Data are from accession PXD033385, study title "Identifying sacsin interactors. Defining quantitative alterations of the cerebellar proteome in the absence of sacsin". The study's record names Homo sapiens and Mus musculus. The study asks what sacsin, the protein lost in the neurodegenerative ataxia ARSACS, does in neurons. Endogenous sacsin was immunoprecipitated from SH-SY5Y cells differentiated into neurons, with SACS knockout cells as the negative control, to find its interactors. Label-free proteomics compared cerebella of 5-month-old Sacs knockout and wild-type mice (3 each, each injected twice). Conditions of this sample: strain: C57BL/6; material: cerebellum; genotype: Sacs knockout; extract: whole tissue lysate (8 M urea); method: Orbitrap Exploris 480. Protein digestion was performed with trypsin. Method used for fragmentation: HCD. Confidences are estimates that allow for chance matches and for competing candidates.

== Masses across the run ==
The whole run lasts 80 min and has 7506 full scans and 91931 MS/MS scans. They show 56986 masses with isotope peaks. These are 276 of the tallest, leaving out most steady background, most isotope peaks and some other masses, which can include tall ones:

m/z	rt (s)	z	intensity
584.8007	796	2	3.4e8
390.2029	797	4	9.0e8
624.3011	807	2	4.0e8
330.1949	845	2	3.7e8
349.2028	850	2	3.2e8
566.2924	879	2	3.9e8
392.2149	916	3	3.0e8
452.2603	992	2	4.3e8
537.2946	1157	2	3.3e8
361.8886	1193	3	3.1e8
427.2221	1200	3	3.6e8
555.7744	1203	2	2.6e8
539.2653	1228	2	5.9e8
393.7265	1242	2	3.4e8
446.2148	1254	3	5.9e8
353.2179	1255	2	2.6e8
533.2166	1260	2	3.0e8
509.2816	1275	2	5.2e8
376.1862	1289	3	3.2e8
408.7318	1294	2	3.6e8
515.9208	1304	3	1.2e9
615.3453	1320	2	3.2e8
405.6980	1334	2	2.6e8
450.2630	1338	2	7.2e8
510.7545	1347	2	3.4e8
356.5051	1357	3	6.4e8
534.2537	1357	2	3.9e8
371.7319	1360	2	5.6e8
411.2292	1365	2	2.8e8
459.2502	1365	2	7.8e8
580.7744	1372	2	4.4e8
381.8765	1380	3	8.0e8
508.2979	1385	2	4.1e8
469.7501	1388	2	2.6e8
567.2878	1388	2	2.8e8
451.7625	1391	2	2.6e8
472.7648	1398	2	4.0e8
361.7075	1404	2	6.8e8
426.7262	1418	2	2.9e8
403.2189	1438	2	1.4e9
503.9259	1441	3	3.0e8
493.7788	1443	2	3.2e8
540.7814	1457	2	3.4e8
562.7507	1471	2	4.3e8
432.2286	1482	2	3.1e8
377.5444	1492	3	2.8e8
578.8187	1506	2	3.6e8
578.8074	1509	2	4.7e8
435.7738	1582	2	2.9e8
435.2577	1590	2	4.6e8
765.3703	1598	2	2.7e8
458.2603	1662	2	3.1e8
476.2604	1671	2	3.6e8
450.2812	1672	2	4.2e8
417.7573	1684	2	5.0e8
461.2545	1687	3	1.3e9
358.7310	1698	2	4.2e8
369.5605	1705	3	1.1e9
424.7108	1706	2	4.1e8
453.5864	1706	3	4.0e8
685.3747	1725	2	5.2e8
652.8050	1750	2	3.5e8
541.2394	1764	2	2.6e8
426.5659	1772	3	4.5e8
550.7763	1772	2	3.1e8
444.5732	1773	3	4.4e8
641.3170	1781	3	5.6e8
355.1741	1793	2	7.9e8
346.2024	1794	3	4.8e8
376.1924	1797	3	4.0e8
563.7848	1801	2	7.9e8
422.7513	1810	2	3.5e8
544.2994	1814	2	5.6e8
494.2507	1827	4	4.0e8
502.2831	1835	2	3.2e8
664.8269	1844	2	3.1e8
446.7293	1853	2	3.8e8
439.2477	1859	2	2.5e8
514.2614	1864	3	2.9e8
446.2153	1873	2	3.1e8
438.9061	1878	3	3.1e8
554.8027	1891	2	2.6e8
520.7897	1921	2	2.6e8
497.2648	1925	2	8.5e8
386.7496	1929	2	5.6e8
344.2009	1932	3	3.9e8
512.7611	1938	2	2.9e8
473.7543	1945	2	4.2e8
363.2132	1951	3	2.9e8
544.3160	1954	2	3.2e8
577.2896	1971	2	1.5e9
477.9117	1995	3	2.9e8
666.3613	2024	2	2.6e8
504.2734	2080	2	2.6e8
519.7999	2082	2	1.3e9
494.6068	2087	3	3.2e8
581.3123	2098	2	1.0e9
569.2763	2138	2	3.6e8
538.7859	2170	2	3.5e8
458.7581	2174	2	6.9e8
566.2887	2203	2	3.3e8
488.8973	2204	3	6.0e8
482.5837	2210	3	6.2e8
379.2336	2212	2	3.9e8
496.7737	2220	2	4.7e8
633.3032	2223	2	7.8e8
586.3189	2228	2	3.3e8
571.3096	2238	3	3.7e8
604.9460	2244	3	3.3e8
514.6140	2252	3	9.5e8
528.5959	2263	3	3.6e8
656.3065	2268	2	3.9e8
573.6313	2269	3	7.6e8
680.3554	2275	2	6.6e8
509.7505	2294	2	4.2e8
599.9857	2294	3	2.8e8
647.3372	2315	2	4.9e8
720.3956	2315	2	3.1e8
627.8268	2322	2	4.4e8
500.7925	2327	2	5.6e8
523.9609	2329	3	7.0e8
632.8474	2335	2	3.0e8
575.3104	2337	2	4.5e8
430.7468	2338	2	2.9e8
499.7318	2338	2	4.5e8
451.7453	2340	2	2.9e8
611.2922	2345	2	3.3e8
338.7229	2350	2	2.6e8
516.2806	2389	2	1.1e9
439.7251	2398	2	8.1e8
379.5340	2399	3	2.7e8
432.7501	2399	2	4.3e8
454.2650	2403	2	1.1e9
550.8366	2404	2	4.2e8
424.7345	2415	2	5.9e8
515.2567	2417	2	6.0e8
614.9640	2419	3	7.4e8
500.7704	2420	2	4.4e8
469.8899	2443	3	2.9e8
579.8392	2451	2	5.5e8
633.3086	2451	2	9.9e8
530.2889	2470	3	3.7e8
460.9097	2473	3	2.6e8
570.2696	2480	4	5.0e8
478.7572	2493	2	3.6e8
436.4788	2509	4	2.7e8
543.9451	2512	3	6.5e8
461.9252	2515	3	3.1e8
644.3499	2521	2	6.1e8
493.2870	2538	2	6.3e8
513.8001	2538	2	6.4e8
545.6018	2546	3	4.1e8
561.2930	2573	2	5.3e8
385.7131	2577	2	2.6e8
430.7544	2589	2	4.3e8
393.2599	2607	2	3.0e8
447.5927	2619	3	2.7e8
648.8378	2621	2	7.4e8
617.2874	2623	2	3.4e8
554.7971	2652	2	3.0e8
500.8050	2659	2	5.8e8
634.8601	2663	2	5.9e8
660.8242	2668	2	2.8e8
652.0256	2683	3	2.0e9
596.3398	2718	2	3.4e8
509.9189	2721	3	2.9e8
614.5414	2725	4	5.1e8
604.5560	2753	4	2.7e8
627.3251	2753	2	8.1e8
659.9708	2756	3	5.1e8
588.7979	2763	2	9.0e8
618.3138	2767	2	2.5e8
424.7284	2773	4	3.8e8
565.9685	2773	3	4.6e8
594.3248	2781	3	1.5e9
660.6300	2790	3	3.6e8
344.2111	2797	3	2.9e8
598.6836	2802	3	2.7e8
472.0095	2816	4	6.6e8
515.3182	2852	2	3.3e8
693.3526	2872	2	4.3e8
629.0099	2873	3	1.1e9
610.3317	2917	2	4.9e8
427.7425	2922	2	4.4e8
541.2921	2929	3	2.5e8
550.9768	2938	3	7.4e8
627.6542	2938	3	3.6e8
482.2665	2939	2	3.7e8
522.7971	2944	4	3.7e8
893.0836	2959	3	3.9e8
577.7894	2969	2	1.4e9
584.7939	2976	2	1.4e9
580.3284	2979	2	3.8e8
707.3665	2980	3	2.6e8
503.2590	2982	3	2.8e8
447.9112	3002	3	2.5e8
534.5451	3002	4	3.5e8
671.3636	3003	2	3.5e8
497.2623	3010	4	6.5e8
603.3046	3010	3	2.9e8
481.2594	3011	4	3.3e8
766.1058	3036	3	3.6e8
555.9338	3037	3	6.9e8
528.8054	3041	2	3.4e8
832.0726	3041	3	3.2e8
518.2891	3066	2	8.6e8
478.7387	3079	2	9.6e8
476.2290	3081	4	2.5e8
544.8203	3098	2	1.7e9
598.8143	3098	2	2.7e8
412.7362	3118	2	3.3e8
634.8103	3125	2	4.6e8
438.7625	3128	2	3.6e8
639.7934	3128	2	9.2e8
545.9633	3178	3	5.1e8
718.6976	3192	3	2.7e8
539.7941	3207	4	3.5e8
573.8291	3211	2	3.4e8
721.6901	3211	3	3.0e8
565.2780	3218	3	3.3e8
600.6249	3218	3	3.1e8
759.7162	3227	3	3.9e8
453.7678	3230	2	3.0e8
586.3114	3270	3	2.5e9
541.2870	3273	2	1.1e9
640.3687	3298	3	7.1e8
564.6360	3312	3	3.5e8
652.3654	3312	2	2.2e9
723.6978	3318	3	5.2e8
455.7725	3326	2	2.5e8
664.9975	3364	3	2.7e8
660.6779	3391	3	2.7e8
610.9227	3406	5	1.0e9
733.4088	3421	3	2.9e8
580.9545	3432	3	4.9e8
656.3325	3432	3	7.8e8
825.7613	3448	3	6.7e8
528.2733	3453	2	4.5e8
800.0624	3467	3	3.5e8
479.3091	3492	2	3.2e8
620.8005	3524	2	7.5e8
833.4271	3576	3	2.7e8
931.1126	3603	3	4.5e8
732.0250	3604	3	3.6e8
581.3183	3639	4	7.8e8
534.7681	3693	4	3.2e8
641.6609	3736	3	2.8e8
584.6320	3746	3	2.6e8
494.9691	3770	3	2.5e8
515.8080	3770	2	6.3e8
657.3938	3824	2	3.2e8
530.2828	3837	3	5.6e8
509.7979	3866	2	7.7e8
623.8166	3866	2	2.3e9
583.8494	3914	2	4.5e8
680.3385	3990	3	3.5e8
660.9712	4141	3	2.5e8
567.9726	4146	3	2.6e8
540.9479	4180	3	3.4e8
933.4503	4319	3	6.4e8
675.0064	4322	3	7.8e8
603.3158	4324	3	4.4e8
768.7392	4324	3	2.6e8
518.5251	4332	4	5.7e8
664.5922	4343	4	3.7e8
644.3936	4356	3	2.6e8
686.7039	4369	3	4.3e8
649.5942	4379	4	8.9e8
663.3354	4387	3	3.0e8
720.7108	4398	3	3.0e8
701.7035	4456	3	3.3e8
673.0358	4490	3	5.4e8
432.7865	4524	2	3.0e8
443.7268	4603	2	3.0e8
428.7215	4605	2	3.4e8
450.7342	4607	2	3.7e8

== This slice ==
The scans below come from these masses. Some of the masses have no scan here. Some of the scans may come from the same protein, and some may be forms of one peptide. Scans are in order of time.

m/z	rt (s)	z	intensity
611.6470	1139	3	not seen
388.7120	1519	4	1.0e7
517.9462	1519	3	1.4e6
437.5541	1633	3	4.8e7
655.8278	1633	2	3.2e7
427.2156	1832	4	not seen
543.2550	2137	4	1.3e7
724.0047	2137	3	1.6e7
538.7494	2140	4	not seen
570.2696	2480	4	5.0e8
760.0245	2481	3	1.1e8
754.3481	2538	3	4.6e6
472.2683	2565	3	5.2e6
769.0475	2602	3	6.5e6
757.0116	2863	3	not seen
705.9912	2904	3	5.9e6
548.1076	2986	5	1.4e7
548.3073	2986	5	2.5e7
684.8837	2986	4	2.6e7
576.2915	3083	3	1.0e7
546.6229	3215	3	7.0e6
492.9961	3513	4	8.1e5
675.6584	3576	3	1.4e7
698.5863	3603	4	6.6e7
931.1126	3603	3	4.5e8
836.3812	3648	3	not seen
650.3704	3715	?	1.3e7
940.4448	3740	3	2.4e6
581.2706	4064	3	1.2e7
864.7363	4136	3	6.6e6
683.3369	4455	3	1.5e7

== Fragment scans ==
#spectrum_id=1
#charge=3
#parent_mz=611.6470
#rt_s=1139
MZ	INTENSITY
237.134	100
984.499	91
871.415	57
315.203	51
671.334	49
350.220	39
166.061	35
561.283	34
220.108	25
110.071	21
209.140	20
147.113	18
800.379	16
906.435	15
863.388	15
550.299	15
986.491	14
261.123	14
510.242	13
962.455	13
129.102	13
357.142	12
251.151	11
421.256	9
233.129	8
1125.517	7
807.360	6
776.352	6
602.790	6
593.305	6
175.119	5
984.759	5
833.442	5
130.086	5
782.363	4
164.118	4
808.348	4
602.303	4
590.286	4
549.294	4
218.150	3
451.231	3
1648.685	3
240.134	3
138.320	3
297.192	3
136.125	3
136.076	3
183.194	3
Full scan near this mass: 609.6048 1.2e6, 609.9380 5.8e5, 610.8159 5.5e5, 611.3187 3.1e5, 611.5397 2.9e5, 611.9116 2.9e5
Plausible peptides: no peptide assigned
A peptide near this m/z would explain some peaks: VHLAEPSGDPAK/2 at m/z 610.82, with y(1) 147.113, y(2) 218.150, b(2) 237.134, y(3) 315.203, b(3) 350.220, b(4) 421.256, b(5) 550.299, y(7) 671.334, y(8) 800.379, y(9) 871.415, b(9) 906.435, y(10) 984.499

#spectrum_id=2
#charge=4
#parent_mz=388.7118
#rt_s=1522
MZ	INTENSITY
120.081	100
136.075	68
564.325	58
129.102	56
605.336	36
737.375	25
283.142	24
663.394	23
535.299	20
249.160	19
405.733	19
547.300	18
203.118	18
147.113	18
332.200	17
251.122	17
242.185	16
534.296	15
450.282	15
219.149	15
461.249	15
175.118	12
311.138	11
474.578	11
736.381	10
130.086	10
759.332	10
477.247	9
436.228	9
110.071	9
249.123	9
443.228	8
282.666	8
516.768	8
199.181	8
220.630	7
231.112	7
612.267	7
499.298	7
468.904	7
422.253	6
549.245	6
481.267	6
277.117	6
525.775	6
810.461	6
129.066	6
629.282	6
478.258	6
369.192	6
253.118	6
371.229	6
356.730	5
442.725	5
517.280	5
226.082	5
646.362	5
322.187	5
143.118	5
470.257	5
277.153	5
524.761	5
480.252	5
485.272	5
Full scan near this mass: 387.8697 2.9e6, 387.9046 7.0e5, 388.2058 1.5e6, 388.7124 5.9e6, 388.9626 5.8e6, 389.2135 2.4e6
Plausible peptides:
1. LKENQEFVNFRK, 99%
Source protein: Protein NipSnap homolog 2 (Nipsnap2, O55126)
Peak assignments: {"immonium F": 120.081, "y(1)-H2O": 129.102, "y(1)-NH3": 130.086, "y(1)": 147.113, "b(2)": 242.185, "int(EF-CO)": 249.123, "int(EF)": 277.117, "y(4) 2+": 282.666, "y(5) 2+": 332.200, "b(3)": 371.229, "y(6) 2+": 405.733, "y(3)": 450.282, "y(7)-H2O 2+": 461.249, "y(7) 2+": 470.257, "y(11) 3+": 480.252, "b(4)": 485.272, "y(8)-NH3 2+": 525.775, "y(4)-NH3": 547.300, "y(4)": 564.325, "y(5)-NH3": 646.362, "y(5)": 663.394, "y(6)": 810.461}

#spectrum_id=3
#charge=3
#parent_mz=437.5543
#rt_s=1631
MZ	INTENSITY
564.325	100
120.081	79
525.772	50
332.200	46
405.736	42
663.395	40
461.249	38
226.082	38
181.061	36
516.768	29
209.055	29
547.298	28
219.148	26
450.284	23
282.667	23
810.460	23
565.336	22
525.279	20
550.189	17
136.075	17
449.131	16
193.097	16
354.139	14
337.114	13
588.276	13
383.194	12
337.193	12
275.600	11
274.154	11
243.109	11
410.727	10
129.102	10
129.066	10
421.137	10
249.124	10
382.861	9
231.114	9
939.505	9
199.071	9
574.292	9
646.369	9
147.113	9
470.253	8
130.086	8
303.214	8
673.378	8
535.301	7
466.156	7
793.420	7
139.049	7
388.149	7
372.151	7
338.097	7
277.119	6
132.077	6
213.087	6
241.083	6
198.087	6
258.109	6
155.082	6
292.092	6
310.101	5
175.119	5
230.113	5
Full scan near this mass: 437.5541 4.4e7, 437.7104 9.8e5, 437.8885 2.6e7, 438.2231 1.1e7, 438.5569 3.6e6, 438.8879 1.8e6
Compared with scan 2, the neutral mass is about 241.18 Da lighter. The peaks in common include that scan's y(3), y(4), y(4) 2+, y(5), y(5) 2+, y(6), y(6) 2+ and y(7) 2+.
Plausible peptides:
1. ENQEFVNFRK, 99%
Source protein: Protein NipSnap homolog 2 (Nipsnap2, O55126)
Peak assignments: {"immonium F": 120.081, "y(1)-H2O": 129.102, "y(1)-NH3": 130.086, "y(1)": 147.113, "b(2)-H2O": 226.082, "int(QE-CO)": 230.113, "int(NQ)": 243.109, "int(EF-CO)": 249.124, "int(QE)": 258.109, "y(4)-NH3 2+": 274.154, "int(EF)": 277.119, "y(4) 2+": 282.667, "y(2)": 303.214, "y(5) 2+": 332.200, "b(3)-H2O": 354.139, "b(3)": 372.151, "y(6) 2+": 405.736, "y(3)": 450.284, "y(7)-H2O 2+": 461.249, "y(7) 2+": 470.253, "y(8)-H2O 2+": 525.279, "y(8)-NH3 2+": 525.772, "y(4)-NH3": 547.298, "y(4)": 564.325, "y(5)-NH3": 646.369, "y(5)": 663.395, "y(6)": 810.460, "y(7)": 939.505}

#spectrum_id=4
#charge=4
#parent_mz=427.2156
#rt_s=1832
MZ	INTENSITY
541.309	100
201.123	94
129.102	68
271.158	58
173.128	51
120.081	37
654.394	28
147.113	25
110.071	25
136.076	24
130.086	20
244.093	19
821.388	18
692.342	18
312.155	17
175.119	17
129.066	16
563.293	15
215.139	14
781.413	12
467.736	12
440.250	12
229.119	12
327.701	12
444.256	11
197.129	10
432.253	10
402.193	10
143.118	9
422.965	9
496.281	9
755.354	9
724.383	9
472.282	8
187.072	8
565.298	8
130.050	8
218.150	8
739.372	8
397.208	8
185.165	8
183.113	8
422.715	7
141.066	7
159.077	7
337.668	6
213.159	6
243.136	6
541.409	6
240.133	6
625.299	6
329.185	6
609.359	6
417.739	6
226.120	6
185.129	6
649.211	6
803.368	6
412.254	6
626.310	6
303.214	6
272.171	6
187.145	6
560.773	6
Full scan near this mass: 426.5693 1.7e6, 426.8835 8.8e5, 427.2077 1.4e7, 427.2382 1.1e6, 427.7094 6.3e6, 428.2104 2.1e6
Plausible peptides:
1. QTKVEGELEEMERK, 99%
Source protein: Myosin-10 (Myh10, Q61879)
Peak assignments: {"y(1)-H2O": 129.102, "y(1)-NH3": 130.086, "y(1)": 147.113, "y(2)": 303.214, "y(7) 3+": 312.155, "y(5)-H2O 2+": 337.668, "y(6)-H2O 2+": 402.193, "parent-H2O 4+": 422.715, "parent-NH3 4+": 422.965, "y(3)": 432.253, "b(4)-NH3": 440.250, "y(7) 2+": 467.736, "y(9) 2+": 560.773, "y(4)": 563.293, "y(10) 2+": 625.299, "b(6)-NH3": 626.310, "y(5)": 692.342, "b(7)-NH3": 755.354, "y(6)-H2O": 803.368, "y(6)": 821.388}

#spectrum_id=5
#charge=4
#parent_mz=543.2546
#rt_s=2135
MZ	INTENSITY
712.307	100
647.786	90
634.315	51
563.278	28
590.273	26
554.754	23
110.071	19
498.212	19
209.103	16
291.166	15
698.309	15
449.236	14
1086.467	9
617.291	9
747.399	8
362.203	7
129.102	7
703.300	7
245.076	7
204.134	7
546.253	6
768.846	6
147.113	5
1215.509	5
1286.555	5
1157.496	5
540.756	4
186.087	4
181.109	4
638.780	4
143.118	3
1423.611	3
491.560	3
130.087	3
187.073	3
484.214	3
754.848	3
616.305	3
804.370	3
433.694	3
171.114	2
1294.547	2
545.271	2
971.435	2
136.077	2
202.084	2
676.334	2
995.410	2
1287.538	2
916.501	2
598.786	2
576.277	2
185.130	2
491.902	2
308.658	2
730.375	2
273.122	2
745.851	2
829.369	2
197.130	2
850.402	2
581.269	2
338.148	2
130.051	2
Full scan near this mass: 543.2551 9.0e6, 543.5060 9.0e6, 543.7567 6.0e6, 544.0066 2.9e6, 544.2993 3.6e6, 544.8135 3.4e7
Plausible peptides:
1. HAEQERDELADEIANSASGK, 99%
Source protein: Myosin-10 (Myh10, Q61879)
Peak assignments: {"immonium H": 110.071, "y(1)-H2O": 129.102, "y(1)-NH3": 130.087, "y(1)": 147.113, "a(2)": 181.109, "int(LA)": 185.130, "int(AN)": 186.087, "int(AD)": 187.073, "int(NS)": 202.084, "y(2)": 204.134, "b(2)": 209.103, "int(DE)": 245.076, "int(ANS)": 273.122, "y(3)": 291.166, "y(7)-H2O 2+": 308.658, "b(3)": 338.148, "y(4)": 362.203, "b(7) 2+": 433.694, "y(5)": 449.236, "b(8) 2+": 498.212, "y(6)-H2O": 545.271, "y(6)-NH3": 546.253, "b(9) 2+": 554.754, "y(6)": 563.278, "b(10)-H2O 2+": 581.269, "b(10) 2+": 590.273, "y(7)-H2O": 616.305, "y(7)-NH3": 617.291, "y(7)": 634.315, "b(11)-H2O 2+": 638.780, "b(11) 2+": 647.786, "b(12)-H2O 2+": 703.300, "b(12) 2+": 712.307, "y(8)-NH3": 730.375, "y(8)": 747.399, "b(13) 2+": 768.846, "b(14) 2+": 804.370, "b(8)": 995.410, "b(12)": 1423.611}

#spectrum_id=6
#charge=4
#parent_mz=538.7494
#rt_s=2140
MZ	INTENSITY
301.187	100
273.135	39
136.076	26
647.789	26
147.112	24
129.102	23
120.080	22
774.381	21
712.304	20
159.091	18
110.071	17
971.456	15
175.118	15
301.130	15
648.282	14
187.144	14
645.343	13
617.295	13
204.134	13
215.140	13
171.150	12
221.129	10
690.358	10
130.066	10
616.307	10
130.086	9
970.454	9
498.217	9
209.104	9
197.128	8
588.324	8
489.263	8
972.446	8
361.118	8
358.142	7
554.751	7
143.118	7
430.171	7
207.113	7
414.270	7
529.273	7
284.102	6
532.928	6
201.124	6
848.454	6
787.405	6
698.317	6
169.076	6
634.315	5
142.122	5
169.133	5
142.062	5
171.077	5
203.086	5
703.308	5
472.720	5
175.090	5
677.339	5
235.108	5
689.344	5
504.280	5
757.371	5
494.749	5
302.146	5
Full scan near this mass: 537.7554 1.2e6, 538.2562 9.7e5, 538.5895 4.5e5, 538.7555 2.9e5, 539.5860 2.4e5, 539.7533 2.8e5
Plausible peptides:
1. HAEQERDELADEIANSAS[Dehydrated]GK, 15%
2. HAEQERDELADEIANS[Dehydrated]ASGK, 10%
3. HAEQERDELADE[Dehydrated]IANSASGK, 10%
4. anything else, 65%
Source protein: Myosin-10 (Myh10, Q61879), if the peptide is right
Peak assignments for the leading candidate: {"immonium H": 110.071, "y(1)-H2O": 129.102, "y(1)-NH3": 130.086, "y(1)": 147.112, "y(2)": 204.134, "y(5)-H2O 2+": 207.113, "b(2)": 209.104, "y(6) 2+": 273.135, "b(8) 2+": 498.217, "b(9) 2+": 554.751, "y(7)": 616.307, "b(11) 2+": 647.789, "b(12)-H2O 2+": 703.308, "b(12) 2+": 712.304, "y(18) 2+": 972.446}

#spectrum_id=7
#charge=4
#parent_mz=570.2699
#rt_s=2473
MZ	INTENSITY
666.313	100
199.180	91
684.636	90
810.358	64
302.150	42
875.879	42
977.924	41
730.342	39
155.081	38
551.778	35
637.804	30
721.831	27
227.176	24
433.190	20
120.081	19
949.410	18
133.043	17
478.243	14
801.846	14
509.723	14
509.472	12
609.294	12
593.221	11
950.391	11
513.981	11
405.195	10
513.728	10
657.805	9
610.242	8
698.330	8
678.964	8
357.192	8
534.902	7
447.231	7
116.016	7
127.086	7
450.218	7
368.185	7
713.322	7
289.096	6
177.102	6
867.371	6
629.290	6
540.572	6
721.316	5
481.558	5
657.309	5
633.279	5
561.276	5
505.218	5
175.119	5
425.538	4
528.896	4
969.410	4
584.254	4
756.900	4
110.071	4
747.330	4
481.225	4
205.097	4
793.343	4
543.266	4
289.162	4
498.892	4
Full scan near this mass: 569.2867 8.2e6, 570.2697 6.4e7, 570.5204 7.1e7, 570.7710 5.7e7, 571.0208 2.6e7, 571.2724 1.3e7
Plausible peptides:
1. IIPGFMC[Carbamidomethyl]QGGDFTRHNGTGGR, 99%
Source protein: Peptidyl-prolyl cis-trans isomerase A (Ppia, P17742)
Peak assignments: {"immonium H": 110.071, "immonium F": 120.081, "int(PG-CO)": 127.086, "immonium C(cam)": 133.043, "int(PG)": 155.081, "y(1)": 175.119, "int(GF-CO)": 177.102, "a(2)": 199.180, "int(GF)": 205.097, "b(2)": 227.176, "int(C[Carbamidomethyl]Q)": 289.096, "y(3)": 289.162, "int(PGF)": 302.150, "y(10) 3+": 368.185, "y(12) 3+": 425.538, "int(PGFM)": 433.190, "y(5)": 447.231, "y(9) 2+": 478.243, "y(19) 4+": 513.728, "y(19) 4+ isotope": 513.981, "y(15) 3+": 540.572, "y(6)-H2O": 543.266, "y(10) 2+": 551.778, "y(6)": 561.276, "y(16) 3+": 584.254, "int(PGFMC[Carbamidomethyl])": 593.221, "y(11) 2+": 609.294, "y(12)-NH3 2+": 629.290, "y(17) 3+": 633.279, "y(12) 2+": 637.804, "y(13)-H2O 2+": 657.309, "y(13)-NH3 2+": 657.805, "y(13) 2+": 666.313, "y(19) 3+": 684.636, "y(7)": 698.330, "y(14)-NH3 2+": 721.831, "y(14) 2+": 730.342, "y(15)-NH3 2+": 801.846, "y(15) 2+": 810.358, "y(16)-NH3 2+": 867.371, "y(16) 2+": 875.879, "y(17) 2+": 949.410, "y(18)-NH3 2+": 969.410, "y(18) 2+": 977.924}

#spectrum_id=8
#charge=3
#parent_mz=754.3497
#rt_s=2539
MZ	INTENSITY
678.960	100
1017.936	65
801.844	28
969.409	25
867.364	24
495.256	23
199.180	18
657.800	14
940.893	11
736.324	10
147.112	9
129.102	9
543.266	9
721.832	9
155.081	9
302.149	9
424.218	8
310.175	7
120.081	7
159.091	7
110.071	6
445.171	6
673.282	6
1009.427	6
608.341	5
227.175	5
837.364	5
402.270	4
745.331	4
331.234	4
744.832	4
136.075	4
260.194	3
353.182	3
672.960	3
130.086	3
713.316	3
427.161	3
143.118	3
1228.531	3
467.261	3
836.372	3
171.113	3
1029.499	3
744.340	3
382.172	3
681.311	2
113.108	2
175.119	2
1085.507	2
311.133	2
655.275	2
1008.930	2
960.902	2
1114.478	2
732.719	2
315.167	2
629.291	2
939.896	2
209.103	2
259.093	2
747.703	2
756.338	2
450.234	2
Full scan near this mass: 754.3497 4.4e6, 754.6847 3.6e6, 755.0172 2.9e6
Against scan 7, the neutral mass is about 17.02 Da lighter. Recurring here: scan 7's b(2) and y(1). Moved by the same mass, divided by the ion's charge: that scan's y(7) to 681.311, y(10) 2+ to 543.266, y(12) 2+ to 629.291, y(13) 2+ to 657.800, y(14) 2+ to 721.832.
Plausible peptides:
1. IIPGFMC[Carbamidomethyl]QGGDFTRHN[Ammonia-loss]GTGGR, 65%
2. anything else, 35%
Source protein: Peptidyl-prolyl cis-trans isomerase A (Ppia, P17742), if the peptide is right
Peak assignments: {"immonium H": 110.071, "immonium F": 120.081, "int(PG)": 155.081, "y(1)": 175.119, "a(2)": 199.180, "b(2)": 227.175, "int(PGF)": 302.149, "y(10) 2+": 543.266, "y(12) 2+": 629.291, "y(13) 2+": 657.800, "y(19) 3+": 678.960, "y(7)": 681.311, "y(14)-NH3 2+": 713.316, "y(14) 2+": 721.832, "y(15) 2+": 801.844, "y(16) 2+": 867.364, "y(17) 2+": 940.893, "y(18)-NH3 2+": 960.902, "y(18) 2+": 969.409, "y(19)-H2O 2+": 1008.930, "y(19)-NH3 2+": 1009.427, "y(19) 2+": 1017.936}

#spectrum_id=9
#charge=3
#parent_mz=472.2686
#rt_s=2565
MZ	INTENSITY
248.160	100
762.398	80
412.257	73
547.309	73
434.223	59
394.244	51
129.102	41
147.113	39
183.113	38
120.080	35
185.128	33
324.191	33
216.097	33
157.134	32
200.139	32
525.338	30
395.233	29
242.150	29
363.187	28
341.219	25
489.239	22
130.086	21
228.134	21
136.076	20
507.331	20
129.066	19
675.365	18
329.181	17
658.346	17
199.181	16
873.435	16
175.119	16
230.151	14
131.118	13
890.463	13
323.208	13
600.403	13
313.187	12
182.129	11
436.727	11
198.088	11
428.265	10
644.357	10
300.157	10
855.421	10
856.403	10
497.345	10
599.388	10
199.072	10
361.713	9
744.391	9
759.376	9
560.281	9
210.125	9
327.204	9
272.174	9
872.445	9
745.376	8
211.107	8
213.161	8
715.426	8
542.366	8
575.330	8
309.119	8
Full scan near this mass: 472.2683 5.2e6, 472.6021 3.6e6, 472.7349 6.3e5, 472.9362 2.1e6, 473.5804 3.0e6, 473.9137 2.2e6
Plausible peptides:
1. QVLALQSQLADTK, 99%
Source protein: Myosin-10 (Myh10, Q61879)
Peak assignments: {"y(1)-H2O": 129.102, "y(1)-NH3": 130.086, "y(1)": 147.113, "int(LA-CO)": 157.134, "int(LA)": 185.128, "int(QS-H2O)": 198.088, "a(2)": 200.139, "b(2)-H2O": 210.125, "b(2)-NH3": 211.107, "int(VL)": 213.161, "int(QS)": 216.097, "b(2)": 228.134, "y(2)-H2O": 230.151, "int(LQ)": 242.150, "y(2)": 248.160, "int(LAD)": 300.157, "int(ALQ)": 313.187, "b(3)-H2O": 323.208, "b(3)-NH3": 324.191, "y(6)-H2O 2+": 329.181, "b(3)": 341.219, "y(3)": 363.187, "b(4)-H2O": 394.244, "b(4)-NH3": 395.233, "b(4)": 412.257, "y(4)": 434.223, "y(8)-H2O 2+": 436.727, "a(5)": 497.345, "b(5)-H2O": 507.331, "b(5)": 525.338, "y(5)": 547.309, "y(6)-NH3": 658.346, "y(6)": 675.365, "y(7)-H2O": 744.391, "y(7)-NH3": 745.376, "y(7)": 762.398, "y(8)-H2O": 872.445, "y(8)-NH3": 873.435, "y(8)": 890.463}

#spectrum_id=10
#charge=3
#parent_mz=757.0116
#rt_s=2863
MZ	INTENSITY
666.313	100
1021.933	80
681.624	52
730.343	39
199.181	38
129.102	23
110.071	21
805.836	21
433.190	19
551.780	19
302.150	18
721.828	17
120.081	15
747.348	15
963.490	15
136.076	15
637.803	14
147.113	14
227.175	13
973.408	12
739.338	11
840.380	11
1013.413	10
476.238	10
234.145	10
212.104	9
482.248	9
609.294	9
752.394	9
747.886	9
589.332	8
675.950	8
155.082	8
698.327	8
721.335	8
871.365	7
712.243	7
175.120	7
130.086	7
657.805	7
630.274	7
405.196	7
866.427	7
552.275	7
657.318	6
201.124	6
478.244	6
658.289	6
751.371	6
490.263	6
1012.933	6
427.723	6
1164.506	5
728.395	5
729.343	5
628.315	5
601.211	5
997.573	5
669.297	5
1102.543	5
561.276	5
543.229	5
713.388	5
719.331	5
Against scan 7, this peptide measures about 9.04 Da lighter. Shared peaks include that scan's y(6), y(7), y(9) 2+, y(10) 2+, y(11) 2+, y(12) 2+, y(13) 2+ and y(14) 2+. Moved by the same mass, divided by the ion's charge: scan 7's y(15) 2+ to 805.836, y(16) 2+ to 871.365, y(18) 2+ to 973.408, y(19) 3+ to 681.624.
Plausible peptides:
1. IIPGFMC[Trioxidation]QGGDFTRHNGTGGR, 90%
Source protein: Peptidyl-prolyl cis-trans isomerase A (Ppia, P17742)
Peak assignments: {"immonium H": 110.071, "immonium F": 120.081, "int(PG)": 155.082, "y(1)": 175.120, "a(2)": 199.181, "b(2)": 227.175, "int(PGF)": 302.150, "y(8) 2+": 427.723, "int(PGFM)": 433.190, "y(9) 2+": 478.244, "y(10) 2+": 551.780, "y(6)": 561.276, "y(11) 2+": 609.294, "y(12) 2+": 637.803, "y(13)-H2O 2+": 657.318, "y(13)-NH3 2+": 657.805, "y(13) 2+": 666.313, "y(19) 3+": 681.624, "y(7)": 698.327, "int(PGFMC[Trioxidation]Q)": 712.243, "y(14)-H2O 2+": 721.335, "y(14)-NH3 2+": 721.828, "y(14) 2+": 730.343, "y(15) 2+": 805.836, "y(16) 2+": 871.365, "y(18) 2+": 973.408, "y(19)-H2O 2+": 1012.933, "y(19)-NH3 2+": 1013.413, "y(19) 2+": 1021.933, "y(10)": 1102.543}

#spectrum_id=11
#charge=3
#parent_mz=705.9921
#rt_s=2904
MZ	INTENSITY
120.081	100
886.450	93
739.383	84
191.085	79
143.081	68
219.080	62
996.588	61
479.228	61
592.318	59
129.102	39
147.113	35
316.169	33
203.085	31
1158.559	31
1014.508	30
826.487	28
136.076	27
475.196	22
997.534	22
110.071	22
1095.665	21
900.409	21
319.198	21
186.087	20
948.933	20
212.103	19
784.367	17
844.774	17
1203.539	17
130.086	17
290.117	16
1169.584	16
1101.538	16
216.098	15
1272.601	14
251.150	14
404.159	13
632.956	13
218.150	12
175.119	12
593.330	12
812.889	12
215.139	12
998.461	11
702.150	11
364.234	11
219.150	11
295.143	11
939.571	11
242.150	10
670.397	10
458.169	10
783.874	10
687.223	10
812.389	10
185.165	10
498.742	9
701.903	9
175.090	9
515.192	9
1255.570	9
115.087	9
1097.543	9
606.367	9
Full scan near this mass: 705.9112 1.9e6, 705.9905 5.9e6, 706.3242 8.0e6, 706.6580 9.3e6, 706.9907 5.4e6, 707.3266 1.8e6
Plausible peptides:
1. SMANAGPNTNGSQFFIC[Carbamidomethyl]TAK, 99%
Source protein: Peptidyl-prolyl cis-trans isomerase A (Ppia, P17742) (or a close relative)
Peak assignments: {"immonium F": 120.081, "y(1)-H2O": 129.102, "y(1)-NH3": 130.086, "y(1)": 147.113, "int(MA-CO)": 175.090, "int(AN)": 186.087, "a(2)": 191.085, "int(MA)": 203.085, "int(PN)": 212.103, "int(NT)": 216.098, "y(2)": 218.150, "b(2)": 219.080, "b(3)": 290.117, "int(FF)": 295.143, "y(3)": 319.198, "b(4)": 404.159, "b(5)-NH3": 458.169, "b(5)": 475.196, "y(4)": 479.228, "b(6)-NH3": 515.192, "y(5)": 592.318, "y(6)": 739.383, "y(14)-H2O 2+": 783.874, "y(14)-NH3 2+": 784.367, "y(15)-H2O 2+": 812.389, "y(15)-H2O 2+ isotope": 812.889, "y(7)": 886.450, "y(8)": 1014.508, "y(9)": 1101.538, "y(10)": 1158.559, "y(11)-NH3": 1255.570, "y(11)": 1272.601}

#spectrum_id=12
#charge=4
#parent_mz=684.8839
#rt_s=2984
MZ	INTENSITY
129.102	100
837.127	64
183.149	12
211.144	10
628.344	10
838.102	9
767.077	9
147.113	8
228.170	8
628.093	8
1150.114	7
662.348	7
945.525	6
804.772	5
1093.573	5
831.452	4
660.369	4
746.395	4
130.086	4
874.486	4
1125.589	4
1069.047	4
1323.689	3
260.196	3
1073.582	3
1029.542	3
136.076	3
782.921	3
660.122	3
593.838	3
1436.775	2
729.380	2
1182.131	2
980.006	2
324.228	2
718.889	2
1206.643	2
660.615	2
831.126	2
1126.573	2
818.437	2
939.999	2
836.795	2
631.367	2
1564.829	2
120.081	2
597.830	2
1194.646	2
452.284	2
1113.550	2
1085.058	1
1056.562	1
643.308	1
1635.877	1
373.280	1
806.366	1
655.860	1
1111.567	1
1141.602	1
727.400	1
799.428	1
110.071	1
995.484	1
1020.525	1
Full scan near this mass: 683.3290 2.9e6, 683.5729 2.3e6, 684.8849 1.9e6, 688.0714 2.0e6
Plausible peptides:
1. VKPLLQVTRQEEELQAKDEELLK, 99%
Source protein: Myosin-10 (Myh10, Q61879)
Peak assignments: {"y(1)-H2O": 129.102, "y(1)-NH3": 130.086, "y(1)": 147.113, "b(2)-NH3": 211.144, "b(2)": 228.170, "y(2)": 260.196, "int(PLL)": 324.228, "y(3)": 373.280, "int(PLLQ)": 452.284, "y(10) 2+": 593.838, "y(21) 4+": 628.093, "y(21) 4+ isotope": 628.344, "y(5)": 631.367, "y(18) 3+": 729.380, "y(6)": 746.395, "y(19) 3+": 767.077, "y(20) 3+": 804.772, "y(21) 3+": 837.127, "y(7)": 874.486, "y(8)": 945.525, "y(16) 2+": 980.006, "y(17)-H2O 2+": 1020.525, "y(17) 2+": 1029.542, "y(9)-NH3": 1056.562, "y(9)": 1073.582, "y(18)-NH3 2+": 1085.058, "y(18) 2+": 1093.573, "y(19)-NH3 2+": 1141.602, "y(19) 2+": 1150.114, "y(20) 2+": 1206.643}

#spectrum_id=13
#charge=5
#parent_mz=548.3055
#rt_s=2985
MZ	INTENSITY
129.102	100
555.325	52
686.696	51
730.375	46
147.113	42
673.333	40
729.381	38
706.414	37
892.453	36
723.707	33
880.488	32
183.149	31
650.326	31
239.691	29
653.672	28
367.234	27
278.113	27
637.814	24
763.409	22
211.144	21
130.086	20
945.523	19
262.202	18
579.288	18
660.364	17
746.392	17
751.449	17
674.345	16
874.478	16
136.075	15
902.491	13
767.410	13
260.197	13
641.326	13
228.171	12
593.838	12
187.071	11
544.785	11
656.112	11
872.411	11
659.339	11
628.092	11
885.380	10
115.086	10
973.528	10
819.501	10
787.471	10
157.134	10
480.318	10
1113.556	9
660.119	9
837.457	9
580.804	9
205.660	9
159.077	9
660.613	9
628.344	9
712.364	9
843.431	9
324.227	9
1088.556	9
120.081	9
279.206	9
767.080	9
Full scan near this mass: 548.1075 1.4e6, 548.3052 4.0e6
Plausible peptides:
1. VKPLLQ[Deamidated]VTRQEEELQAKDEELLK, 35%
2. VKPLLQVTRQ[Deamidated]EEELQAKDEELLK, 30%
3. VKPLLQVTRQEEELQAKDEELLK as its M+1 isotope, 15%
4. anything else, 20%
Source protein: Myosin-10 (Myh10, Q61879), if the peptide is right
Peak assignments for the leading candidate: {"y(1)-H2O": 129.102, "y(1)-NH3": 130.086, "y(1)": 147.113, "b(2)-NH3": 211.144, "b(2)": 228.171, "y(2)": 260.197, "int(PLL)": 324.227, "y(10) 2+": 593.838, "y(16) 3+": 653.672, "y(17) 3+": 686.696, "y(6)": 746.392, "y(19) 3+": 767.410, "y(21) 3+": 837.457, "y(8)": 945.523}

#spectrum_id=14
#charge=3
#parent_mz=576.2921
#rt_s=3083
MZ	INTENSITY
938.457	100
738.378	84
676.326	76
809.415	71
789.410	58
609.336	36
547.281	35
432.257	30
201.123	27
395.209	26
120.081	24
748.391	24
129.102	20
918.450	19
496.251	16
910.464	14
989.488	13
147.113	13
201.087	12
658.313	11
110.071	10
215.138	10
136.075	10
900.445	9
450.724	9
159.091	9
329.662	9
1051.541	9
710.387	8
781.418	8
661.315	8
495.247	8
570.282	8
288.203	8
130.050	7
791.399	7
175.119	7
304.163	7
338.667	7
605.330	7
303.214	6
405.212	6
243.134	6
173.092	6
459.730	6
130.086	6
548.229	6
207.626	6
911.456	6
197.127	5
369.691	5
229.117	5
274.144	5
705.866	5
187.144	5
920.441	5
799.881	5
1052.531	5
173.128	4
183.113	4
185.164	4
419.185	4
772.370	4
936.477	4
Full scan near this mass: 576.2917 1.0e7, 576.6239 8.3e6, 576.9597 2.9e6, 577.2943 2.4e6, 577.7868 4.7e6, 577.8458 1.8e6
Plausible peptides:
1. [Gln->pyro-Glu]-QVRELEAELEDERK, 99%
Source protein: Myosin-10 (Myh10, Q61879)
Peak assignments: {"y(1)-H2O": 129.102, "y(1)-NH3": 130.086, "y(1)": 147.113, "int(EA-CO)": 173.092, "a(2)": 183.113, "int(EA)": 201.087, "y(3)-H2O 2+": 207.626, "int(EL-CO)": 215.138, "int(EL)": 243.134, "y(4) 2+": 274.144, "y(2)": 303.214, "y(5)-H2O 2+": 329.662, "y(5) 2+": 338.667, "b(6) 2+": 369.691, "y(6) 2+": 395.209, "b(7) 2+": 405.212, "y(3)": 432.257, "y(7)-H2O 2+": 450.724, "y(7) 2+": 459.730, "y(8) 2+": 495.247, "b(4)": 496.251, "y(4)": 547.281, "parent-H2O 3+": 570.282, "b(5)": 609.336, "y(5)-H2O": 658.313, "y(5)": 676.326, "a(6)": 710.387, "b(6)": 738.378, "a(7)": 781.418, "y(6)": 789.410, "b(7)-H2O": 791.399, "b(7)": 809.415, "y(7)-H2O": 900.445, "a(8)": 910.464, "y(7)": 918.450, "b(8)-H2O": 920.441, "b(8)": 938.457, "y(8)": 989.488, "b(9)": 1051.541}

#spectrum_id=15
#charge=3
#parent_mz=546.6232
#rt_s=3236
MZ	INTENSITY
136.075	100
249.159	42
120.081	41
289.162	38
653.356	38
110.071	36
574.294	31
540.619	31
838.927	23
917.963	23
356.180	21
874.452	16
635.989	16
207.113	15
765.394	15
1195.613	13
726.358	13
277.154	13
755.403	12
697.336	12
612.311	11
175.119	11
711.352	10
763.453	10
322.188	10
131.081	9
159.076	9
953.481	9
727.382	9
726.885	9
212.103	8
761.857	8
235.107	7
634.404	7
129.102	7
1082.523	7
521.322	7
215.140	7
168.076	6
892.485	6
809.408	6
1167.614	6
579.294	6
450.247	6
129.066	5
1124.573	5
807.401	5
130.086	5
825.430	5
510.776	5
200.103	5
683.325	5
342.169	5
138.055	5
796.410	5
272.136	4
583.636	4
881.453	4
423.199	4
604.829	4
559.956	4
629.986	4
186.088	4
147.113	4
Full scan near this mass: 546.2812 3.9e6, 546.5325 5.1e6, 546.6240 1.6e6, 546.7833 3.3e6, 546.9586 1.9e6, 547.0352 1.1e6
Plausible peptides:
1. QGFPNRIVFQEFR, 98%
Source protein: Myosin-10 (Myh10, Q61879) (or a close relative)
Peak assignments: {"immonium F": 120.081, "b(2)-H2O": 168.076, "y(1)": 175.119, "b(2)": 186.088, "y(2)": 322.188, "b(6)-NH3 2+": 342.169, "parent-H2O 3+": 540.619, "y(4)": 579.294, "y(9) 2+": 604.829, "y(10) 2+": 653.356, "b(6)-NH3": 683.325, "y(5)": 726.358, "y(11) 2+": 726.885, "y(11) 2+ isotope": 727.382, "y(12) 2+": 755.403, "b(7)-NH3": 796.410, "y(6)": 825.430}

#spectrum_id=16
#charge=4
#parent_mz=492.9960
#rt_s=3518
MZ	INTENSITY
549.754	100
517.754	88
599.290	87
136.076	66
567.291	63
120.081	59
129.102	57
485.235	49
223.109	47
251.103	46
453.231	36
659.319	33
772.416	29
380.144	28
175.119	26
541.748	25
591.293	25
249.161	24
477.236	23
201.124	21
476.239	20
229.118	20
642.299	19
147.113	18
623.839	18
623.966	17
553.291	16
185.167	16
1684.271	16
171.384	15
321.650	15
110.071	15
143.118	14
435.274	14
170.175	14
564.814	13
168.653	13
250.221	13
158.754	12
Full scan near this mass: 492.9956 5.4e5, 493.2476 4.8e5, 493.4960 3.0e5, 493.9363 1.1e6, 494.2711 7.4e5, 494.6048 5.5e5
Plausible peptides:
1. VKEGMNIVEAM[Oxidation]ERFGSR, 90%
Source protein: Peptidyl-prolyl cis-trans isomerase A (Ppia, P17742)
Peak assignments: {"immonium F": 120.081, "y(1)": 175.119, "b(6)-NH3 2+": 321.650, "y(8)-CH4SO 2+": 453.231, "y(8) 2+": 485.235, "y(9)-CH4SO 2+": 517.754, "y(9) 2+": 549.754, "y(10)-CH4SO 2+": 567.291, "y(10) 2+": 599.290, "y(16) 3+": 623.966, "b(6)-NH3": 642.299, "b(6)": 659.319, "b(7)": 772.416}

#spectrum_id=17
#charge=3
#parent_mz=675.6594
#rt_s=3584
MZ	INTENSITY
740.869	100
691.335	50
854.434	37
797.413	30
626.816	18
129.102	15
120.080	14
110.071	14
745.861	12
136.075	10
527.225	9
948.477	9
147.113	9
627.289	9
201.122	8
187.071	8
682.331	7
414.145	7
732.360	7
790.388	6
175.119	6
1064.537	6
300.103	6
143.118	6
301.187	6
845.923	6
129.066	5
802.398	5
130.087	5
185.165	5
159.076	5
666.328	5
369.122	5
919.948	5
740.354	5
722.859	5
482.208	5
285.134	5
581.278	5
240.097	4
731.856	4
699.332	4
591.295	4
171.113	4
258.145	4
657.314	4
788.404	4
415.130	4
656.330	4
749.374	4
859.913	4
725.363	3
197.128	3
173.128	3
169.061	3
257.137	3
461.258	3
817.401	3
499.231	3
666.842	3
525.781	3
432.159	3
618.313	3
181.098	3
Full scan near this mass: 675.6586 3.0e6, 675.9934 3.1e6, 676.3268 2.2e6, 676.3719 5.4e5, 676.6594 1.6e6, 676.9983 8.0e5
Plausible peptides:
1. EGMNIVEAMERFGSRNGK, 99%
Source protein: Peptidyl-prolyl cis-trans isomerase A (Ppia, P17742)
Peak assignments: {"immonium F": 120.080, "y(1)-H2O": 129.102, "y(1)-NH3": 130.087, "y(1)": 147.113, "a(2)": 159.076, "b(2)-H2O": 169.061, "b(2)": 187.071, "b(3)-H2O": 300.103, "b(4)-H2O": 414.145, "b(4)-NH3": 415.130, "b(4)": 432.159, "y(8) 2+": 461.258, "y(9) 2+": 525.781, "b(5)-H2O": 527.225, "y(10) 2+": 591.295, "y(11) 2+": 626.816, "b(6)-NH3": 627.289, "y(12)-H2O 2+": 682.331, "y(12) 2+": 691.335, "y(13)-H2O 2+": 731.856, "y(13)-NH3 2+": 732.360, "y(13) 2+": 740.869, "y(14)-H2O 2+": 788.404, "y(14) 2+": 797.413, "y(15)-NH3 2+": 845.923, "y(15) 2+": 854.434, "y(16) 2+": 919.948, "y(17) 2+": 948.477}

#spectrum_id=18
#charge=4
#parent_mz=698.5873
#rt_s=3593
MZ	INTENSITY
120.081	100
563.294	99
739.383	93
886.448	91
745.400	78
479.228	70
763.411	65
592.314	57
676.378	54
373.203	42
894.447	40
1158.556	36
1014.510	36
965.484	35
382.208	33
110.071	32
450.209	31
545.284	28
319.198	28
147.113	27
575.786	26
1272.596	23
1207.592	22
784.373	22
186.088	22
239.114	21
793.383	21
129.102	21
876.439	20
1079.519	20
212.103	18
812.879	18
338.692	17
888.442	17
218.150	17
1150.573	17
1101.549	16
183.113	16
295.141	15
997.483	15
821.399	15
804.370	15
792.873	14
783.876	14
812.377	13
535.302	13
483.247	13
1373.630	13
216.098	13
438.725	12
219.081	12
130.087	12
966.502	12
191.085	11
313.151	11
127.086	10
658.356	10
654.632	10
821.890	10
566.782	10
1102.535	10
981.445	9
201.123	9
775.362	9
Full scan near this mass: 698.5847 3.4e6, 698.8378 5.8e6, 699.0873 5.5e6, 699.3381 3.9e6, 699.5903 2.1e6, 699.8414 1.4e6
Relative to scan 11, the neutral mass is about 675.37 Da heavier. Shared peaks include that scan's y(4), y(5), y(6), y(7), y(8), y(9), y(10) and y(11). Moved by the same mass: that scan's b(2) to 894.447 (b(9) here), b(3) to 965.484 (b(10) here), b(4) to 1079.519 (b(11) here), b(5) to 1150.573 (b(12) here).
Plausible peptides:
1. HTGPGILSMANAGPNTNGSQFFIC[Carbamidomethyl]TAK, 99%
Source protein: Peptidyl-prolyl cis-trans isomerase A (Ppia, P17742)
Peak assignments: {"immonium H": 110.071, "immonium F": 120.081, "y(1)-H2O": 129.102, "y(1)-NH3": 130.087, "y(1)": 147.113, "int(AN)": 186.088, "int(SM-CO)": 191.085, "y(2)-NH3": 201.123, "int(PN)": 212.103, "int(NT)": 216.098, "y(2)": 218.150, "int(SM)": 219.081, "b(2)": 239.114, "int(PNT-H2O)": 295.141, "int(PNT)": 313.151, "y(3)": 319.198, "b(7) 2+": 338.692, "b(8)-H2O 2+": 373.203, "b(8) 2+": 382.208, "b(9)-H2O 2+": 438.725, "b(5)": 450.209, "y(4)": 479.228, "b(10) 2+": 483.247, "a(6)": 535.302, "b(6)-H2O": 545.284, "b(6)": 563.294, "b(12)-H2O 2+": 566.782, "b(12) 2+": 575.786, "y(5)": 592.314, "b(7)": 676.378, "y(6)": 739.383, "b(8)-H2O": 745.400, "b(8)": 763.411, "y(14)-H2O 2+": 783.876, "y(14)-NH3 2+": 784.373, "y(14) 2+": 792.873, "y(15)-H2O 2+": 812.377, "y(15)-NH3 2+": 812.879, "y(15) 2+": 821.399, "b(9)-H2O": 876.439, "y(7)": 886.448, "b(9)": 894.447, "b(10)": 965.484, "y(8)-NH3": 997.483, "y(8)": 1014.510, "b(11)": 1079.519, "y(9)": 1101.549, "b(12)": 1150.573, "y(10)": 1158.556, "b(13)": 1207.592, "y(11)": 1272.596}

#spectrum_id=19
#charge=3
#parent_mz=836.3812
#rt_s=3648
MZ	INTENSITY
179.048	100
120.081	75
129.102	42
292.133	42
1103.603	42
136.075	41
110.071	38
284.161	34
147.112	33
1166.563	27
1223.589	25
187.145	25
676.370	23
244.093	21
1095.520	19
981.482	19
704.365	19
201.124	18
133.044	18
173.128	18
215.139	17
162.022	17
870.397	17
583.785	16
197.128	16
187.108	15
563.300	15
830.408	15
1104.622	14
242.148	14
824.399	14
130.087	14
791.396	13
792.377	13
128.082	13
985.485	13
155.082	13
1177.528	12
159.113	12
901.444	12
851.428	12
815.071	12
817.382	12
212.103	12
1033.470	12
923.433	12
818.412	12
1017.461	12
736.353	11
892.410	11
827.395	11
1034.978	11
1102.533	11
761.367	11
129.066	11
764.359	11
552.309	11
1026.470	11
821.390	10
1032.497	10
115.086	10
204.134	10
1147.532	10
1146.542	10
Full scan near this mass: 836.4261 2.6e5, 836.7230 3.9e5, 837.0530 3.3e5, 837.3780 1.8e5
Plausible peptides:
1. HTGPGILSM[Oxidation]ANAGPNTNGSQFFIC[Carbamidomethyl], 90%
Source protein: Peptidyl-prolyl cis-trans isomerase A (Ppia, P17742)
Peak assignments: {"immonium H": 110.071, "immonium F": 120.081, "immonium C(cam)": 133.044, "y(1)": 179.048, "int(GPG)": 212.103, "y(2)": 292.133, "b(12) 2+": 583.785, "b(10)": 981.482, "b(21)-NH3 2+": 1026.470, "b(21) 2+": 1034.978, "b(11)": 1095.520, "b(12)": 1166.563, "b(13)": 1223.589}

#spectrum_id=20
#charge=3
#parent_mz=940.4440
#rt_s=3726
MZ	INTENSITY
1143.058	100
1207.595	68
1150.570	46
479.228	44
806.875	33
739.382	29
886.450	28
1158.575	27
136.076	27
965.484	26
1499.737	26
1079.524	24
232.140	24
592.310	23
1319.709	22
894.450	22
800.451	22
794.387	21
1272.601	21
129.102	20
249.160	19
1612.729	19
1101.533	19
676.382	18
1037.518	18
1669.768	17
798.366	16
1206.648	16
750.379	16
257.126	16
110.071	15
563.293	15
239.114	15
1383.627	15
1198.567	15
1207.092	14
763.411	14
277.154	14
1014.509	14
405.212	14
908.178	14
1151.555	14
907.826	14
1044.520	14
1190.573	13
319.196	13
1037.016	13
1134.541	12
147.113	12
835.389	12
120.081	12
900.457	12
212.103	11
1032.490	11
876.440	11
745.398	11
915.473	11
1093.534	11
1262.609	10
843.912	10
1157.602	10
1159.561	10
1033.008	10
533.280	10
Relative to scan 18, the neutral mass is about 27.99 Da heavier. The peaks in common include that scan's y(4), y(5), y(6), y(7), y(8), y(9), y(10) and y(11). Moved by the same mass, divided by the ion's charge: scan 18's y(14) 2+ to 806.875, y(15) 2+ to 835.389.
Plausible peptides:
1. HTGPGILSMANAGPNT[Formyl]NGSQFFIC[Carbamidomethyl]TAK, 85%
2. anything else, 15%
Source protein: Peptidyl-prolyl cis-trans isomerase A (Ppia, P17742)
Peak assignments: {"immonium H": 110.071, "immonium F": 120.081, "y(1)-H2O": 129.102, "y(1)": 147.113, "int(PN)": 212.103, "b(2)": 239.114, "int(ANA)": 257.126, "y(3)": 319.196, "y(4)": 479.228, "b(6)": 563.293, "y(5)": 592.310, "b(7)": 676.382, "y(6)": 739.382, "b(8)-H2O": 745.398, "b(8)": 763.411, "y(14)-NH3 2+": 798.366, "y(14) 2+": 806.875, "y(15) 2+": 835.389, "b(9)-H2O": 876.440, "y(7)": 886.450, "b(9)": 894.450, "b(10)": 965.484, "y(8)": 1014.509, "b(11)": 1079.524, "y(9)": 1101.533, "b(12)": 1150.570, "y(10)": 1158.575, "b(13)-NH3": 1190.573, "b(13)": 1207.595, "y(24) 2+": 1262.609, "y(11)": 1272.601, "y(12)-H2O": 1383.627, "y(14)": 1612.729, "y(15)": 1669.768}

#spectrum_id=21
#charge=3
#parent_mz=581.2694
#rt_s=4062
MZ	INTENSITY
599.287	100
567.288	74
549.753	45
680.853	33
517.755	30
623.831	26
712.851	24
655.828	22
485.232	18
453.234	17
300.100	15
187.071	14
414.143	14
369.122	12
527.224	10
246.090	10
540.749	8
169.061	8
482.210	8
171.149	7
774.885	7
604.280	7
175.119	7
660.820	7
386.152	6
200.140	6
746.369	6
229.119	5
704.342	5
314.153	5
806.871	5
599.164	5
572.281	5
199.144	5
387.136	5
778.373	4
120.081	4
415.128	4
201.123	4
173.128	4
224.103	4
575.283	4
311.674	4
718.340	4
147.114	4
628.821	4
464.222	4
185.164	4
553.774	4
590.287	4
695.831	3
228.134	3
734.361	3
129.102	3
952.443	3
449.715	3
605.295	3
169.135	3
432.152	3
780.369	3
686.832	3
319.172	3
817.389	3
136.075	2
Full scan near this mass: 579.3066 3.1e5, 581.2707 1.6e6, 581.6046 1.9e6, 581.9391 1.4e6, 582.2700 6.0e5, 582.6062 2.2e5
Against scan 16, this peptide measures about 227.17 Da lighter. Shared peaks include that scan's y(1), y(8) 2+, y(9) 2+ and y(10) 2+. Moved by the same mass: scan 16's b(6) to 432.152 (b(4) here).
Plausible peptides:
1. EGMNIVEAM[Oxidation]ERFGSR, 99%
Source protein: Peptidyl-prolyl cis-trans isomerase A (Ppia, P17742)
Peak assignments: {"immonium F": 120.081, "b(2)-H2O": 169.061, "y(1)": 175.119, "b(2)": 187.071, "int(NI-CO)": 200.140, "int(VE-CO)": 201.123, "int(NI)": 228.134, "int(VE)": 229.119, "int(MN)": 246.090, "b(3)-H2O": 300.100, "y(5) 2+": 311.674, "y(3)": 319.172, "b(4)-H2O": 414.143, "b(4)-NH3": 415.128, "b(4)": 432.152, "y(7) 2+": 449.715, "y(8)-CH4SO 2+": 453.234, "y(8) 2+": 485.232, "y(9)-CH4SO 2+": 517.755, "b(5)-H2O": 527.224, "y(9)-H2O 2+": 540.749, "y(9) 2+": 549.753, "y(10)-CH4SO 2+": 567.288, "y(10)-H2O 2+": 590.287, "y(10) 2+": 599.287, "y(11)-CH4SO 2+": 623.831, "y(11) 2+": 655.828, "y(12)-CH4SO 2+": 680.853, "y(12)-NH3 2+": 704.342, "y(12) 2+": 712.851, "y(6)-NH3": 734.361, "y(13)-CH4SO 2+": 746.369, "y(13) 2+": 778.373}

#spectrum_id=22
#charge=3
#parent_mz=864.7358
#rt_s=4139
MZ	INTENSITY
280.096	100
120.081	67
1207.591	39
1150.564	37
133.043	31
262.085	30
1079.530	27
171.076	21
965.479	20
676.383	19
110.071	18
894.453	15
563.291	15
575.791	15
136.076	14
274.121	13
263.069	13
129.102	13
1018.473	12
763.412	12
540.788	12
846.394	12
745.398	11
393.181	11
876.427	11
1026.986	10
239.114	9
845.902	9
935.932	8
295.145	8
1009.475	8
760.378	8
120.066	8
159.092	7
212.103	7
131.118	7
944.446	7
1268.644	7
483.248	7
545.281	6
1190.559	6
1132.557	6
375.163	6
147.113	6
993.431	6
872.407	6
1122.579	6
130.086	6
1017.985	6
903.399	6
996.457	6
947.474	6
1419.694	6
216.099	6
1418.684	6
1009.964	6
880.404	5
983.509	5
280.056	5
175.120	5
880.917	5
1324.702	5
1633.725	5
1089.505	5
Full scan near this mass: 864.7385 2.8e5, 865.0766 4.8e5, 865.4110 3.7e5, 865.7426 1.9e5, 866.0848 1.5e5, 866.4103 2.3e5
Compared with scan 18, the neutral mass is about 199.13 Da lighter. Recurring here: that scan's b(8), b(9), b(10), b(10) 2+, b(11), b(12), b(12) 2+ and b(13). Shifted by that mass: scan 18's y(3) to 120.066 (y(1) here), y(4) to 280.096 (y(2) here).
Plausible peptides:
1. HTGPGILSMANAGPNTNGSQFFIC[Carbamidomethyl]T, 99%
Source protein: Peptidyl-prolyl cis-trans isomerase A (Ppia, P17742)
Peak assignments: {"immonium H": 110.071, "y(1)": 120.066, "immonium F": 120.081, "immonium C(cam)": 133.043, "int(PN)": 212.103, "int(NT)": 216.099, "b(2)": 239.114, "y(2)-H2O": 262.085, "int(IC[Carbamidomethyl])": 274.121, "y(2)": 280.096, "int(FF)": 295.145, "y(3)-H2O": 375.163, "b(4)": 393.181, "b(10) 2+": 483.248, "b(6)-H2O": 545.281, "b(6)": 563.291, "b(12) 2+": 575.791, "b(7)": 676.383, "b(8)-H2O": 745.398, "b(16) 2+": 760.378, "b(8)": 763.412, "b(18) 2+": 845.902, "b(9)-H2O": 876.427, "b(19)-H2O 2+": 880.404, "b(19)-NH3 2+": 880.917, "b(9)": 894.453, "b(20)-H2O 2+": 944.446, "b(10)-H2O": 947.474, "b(10)": 965.479, "b(21)-H2O 2+": 1017.985, "b(21)-NH3 2+": 1018.473, "b(21) 2+": 1026.986, "b(11)": 1079.530, "a(12)": 1122.579, "b(12)-H2O": 1132.557, "b(12)": 1150.564, "b(13)-NH3": 1190.559, "b(13)": 1207.591, "b(15)": 1418.684, "b(15) isotope": 1419.694}

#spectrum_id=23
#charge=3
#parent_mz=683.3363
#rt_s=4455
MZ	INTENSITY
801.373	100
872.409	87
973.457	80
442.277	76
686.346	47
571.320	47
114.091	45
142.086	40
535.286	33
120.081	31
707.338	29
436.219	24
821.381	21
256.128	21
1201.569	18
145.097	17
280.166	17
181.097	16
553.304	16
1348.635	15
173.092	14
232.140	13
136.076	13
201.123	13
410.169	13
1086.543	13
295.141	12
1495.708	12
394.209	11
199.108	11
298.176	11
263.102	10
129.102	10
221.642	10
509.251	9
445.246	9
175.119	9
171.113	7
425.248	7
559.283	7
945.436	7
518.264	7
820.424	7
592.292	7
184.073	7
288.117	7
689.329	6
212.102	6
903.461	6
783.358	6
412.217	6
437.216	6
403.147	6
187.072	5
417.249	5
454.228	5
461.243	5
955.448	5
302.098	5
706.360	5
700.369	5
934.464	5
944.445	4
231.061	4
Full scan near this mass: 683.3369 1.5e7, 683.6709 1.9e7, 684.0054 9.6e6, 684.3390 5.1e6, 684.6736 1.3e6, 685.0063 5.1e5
Plausible peptides:
1. [Acetyl]-VNPTVFFDITADDEPLGR, 99%
Source protein: Peptidyl-prolyl cis-trans isomerase A (Ppia, P17742)
Peak assignments: {"a(1)": 114.091, "immonium F": 120.081, "b(1)": 142.086, "int(TA-CO)": 145.097, "int(LG)": 171.113, "int(TA)": 173.092, "y(1)": 175.119, "int(PT-H2O)": 181.097, "int(AD)": 187.072, "int(PT)": 199.108, "int(TV)": 201.123, "int(NP)": 212.102, "y(4) 2+": 221.642, "int(DD)": 231.061, "y(2)": 232.140, "b(2)": 256.128, "int(FD)": 263.102, "int(PTV-H2O)": 280.166, "int(TAD)": 288.117, "int(PTV)": 298.176, "int(ADD)": 302.098, "int(TADD)": 403.147, "int(FFD)": 410.169, "int(NPTV)": 412.217, "y(4)-NH3": 425.248, "b(4)-H2O": 436.219, "y(4)": 442.277, "int(PTVF)": 445.246, "b(4)": 454.228, "b(5)-H2O": 535.286, "y(5)": 571.320, "y(6)": 686.346, "b(6)": 700.369, "int(PTVFFD)": 707.338, "y(7)-H2O": 783.358, "y(7)": 801.373, "y(8)": 872.409, "b(8)-H2O": 944.445, "b(8)-NH3": 945.436, "y(9)-H2O": 955.448, "y(9)": 973.457, "y(10)": 1086.543, "y(11)": 1201.569, "y(12)": 1348.635, "y(13)": 1495.708}

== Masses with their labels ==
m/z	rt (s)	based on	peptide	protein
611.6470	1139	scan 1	unassigned	-
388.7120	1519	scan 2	LKENQEFVNFRK	Nipsnap2
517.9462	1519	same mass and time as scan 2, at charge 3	LKENQEFVNFRK	Nipsnap2
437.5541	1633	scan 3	ENQEFVNFRK	Nipsnap2
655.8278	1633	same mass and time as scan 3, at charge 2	ENQEFVNFRK	Nipsnap2
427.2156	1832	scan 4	QTKVEGELEEMERK	Myh10
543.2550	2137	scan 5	HAEQERDELADEIANSASGK	Myh10
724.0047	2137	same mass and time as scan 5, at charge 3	HAEQERDELADEIANSASGK	Myh10
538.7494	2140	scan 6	HAEQERDELADEIANSAS[Dehydrated]GK (only a guess)	Myh10, if the peptide is right
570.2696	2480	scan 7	IIPGFMC[Carbamidomethyl]QGGDFTRHNGTGGR	Ppia
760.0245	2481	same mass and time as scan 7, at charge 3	IIPGFMC[Carbamidomethyl]QGGDFTRHNGTGGR	Ppia
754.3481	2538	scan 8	IIPGFMC[Carbamidomethyl]QGGDFTRHN[Ammonia-loss]GTGGR (uncertain)	Ppia, if the peptide is right
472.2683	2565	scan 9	QVLALQSQLADTK	Myh10
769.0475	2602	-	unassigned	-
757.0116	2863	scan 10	IIPGFMC[Trioxidation]QGGDFTRHNGTGGR	Ppia
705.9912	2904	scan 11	SMANAGPNTNGSQFFIC[Carbamidomethyl]TAK	Ppia (or a close relative)
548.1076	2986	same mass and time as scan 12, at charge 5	VKPLLQVTRQEEELQAKDEELLK	Myh10
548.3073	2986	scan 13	VKPLLQ[Deamidated]VTRQEEELQAKDEELLK (only a guess)	Myh10, if the peptide is right
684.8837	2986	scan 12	VKPLLQVTRQEEELQAKDEELLK	Myh10
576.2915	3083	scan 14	[Gln->pyro-Glu]-QVRELEAELEDERK	Myh10
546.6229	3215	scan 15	QGFPNRIVFQEFR	Myh10 (or a close relative)
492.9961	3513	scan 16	VKEGMNIVEAM[Oxidation]ERFGSR	Ppia
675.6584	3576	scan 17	EGMNIVEAMERFGSRNGK	Ppia
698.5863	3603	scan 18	HTGPGILSMANAGPNTNGSQFFIC[Carbamidomethyl]TAK	Ppia
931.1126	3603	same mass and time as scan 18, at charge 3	HTGPGILSMANAGPNTNGSQFFIC[Carbamidomethyl]TAK	Ppia
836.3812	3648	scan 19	HTGPGILSM[Oxidation]ANAGPNTNGSQFFIC[Carbamidomethyl]	Ppia
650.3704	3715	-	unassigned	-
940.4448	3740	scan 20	HTGPGILSMANAGPNT[Formyl]NGSQFFIC[Carbamidomethyl]TAK	Ppia
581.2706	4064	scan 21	EGMNIVEAM[Oxidation]ERFGSR	Ppia
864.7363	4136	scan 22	HTGPGILSMANAGPNTNGSQFFIC[Carbamidomethyl]T	Ppia
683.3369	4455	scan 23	[Acetyl]-VNPTVFFDITADDEPLGR	Ppia

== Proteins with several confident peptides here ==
- Scans 2 and 3: 2 peptides of Protein NipSnap homolog 2 (Nipsnap2, O55126). These scans cover residues 139-150 of its 281 residues.
- Scans 4, 5, 9, 12, 14 and 15: 6 peptides of Myosin-10 (Myh10, Q61879). These scans cover residues 713-725, 841-863, 868-881, 1365-1377, 1597-1610 and 1705-1724 of its 1976 residues. 1 of the peptides could also come from a close relative. Scans 6 and 13 may belong here too.
- Scans 7, 10, 11, 16, 17, 18, 19, 20, 21, 22 and 23: 9 peptides of Peptidyl-prolyl cis-trans isomerase A (Ppia, P17742). These scans cover residues 2-19, 56-76, 92-118 and 132-151 of its 164 residues. 1 of the peptides could also come from a close relative. Scan 8 may belong here too.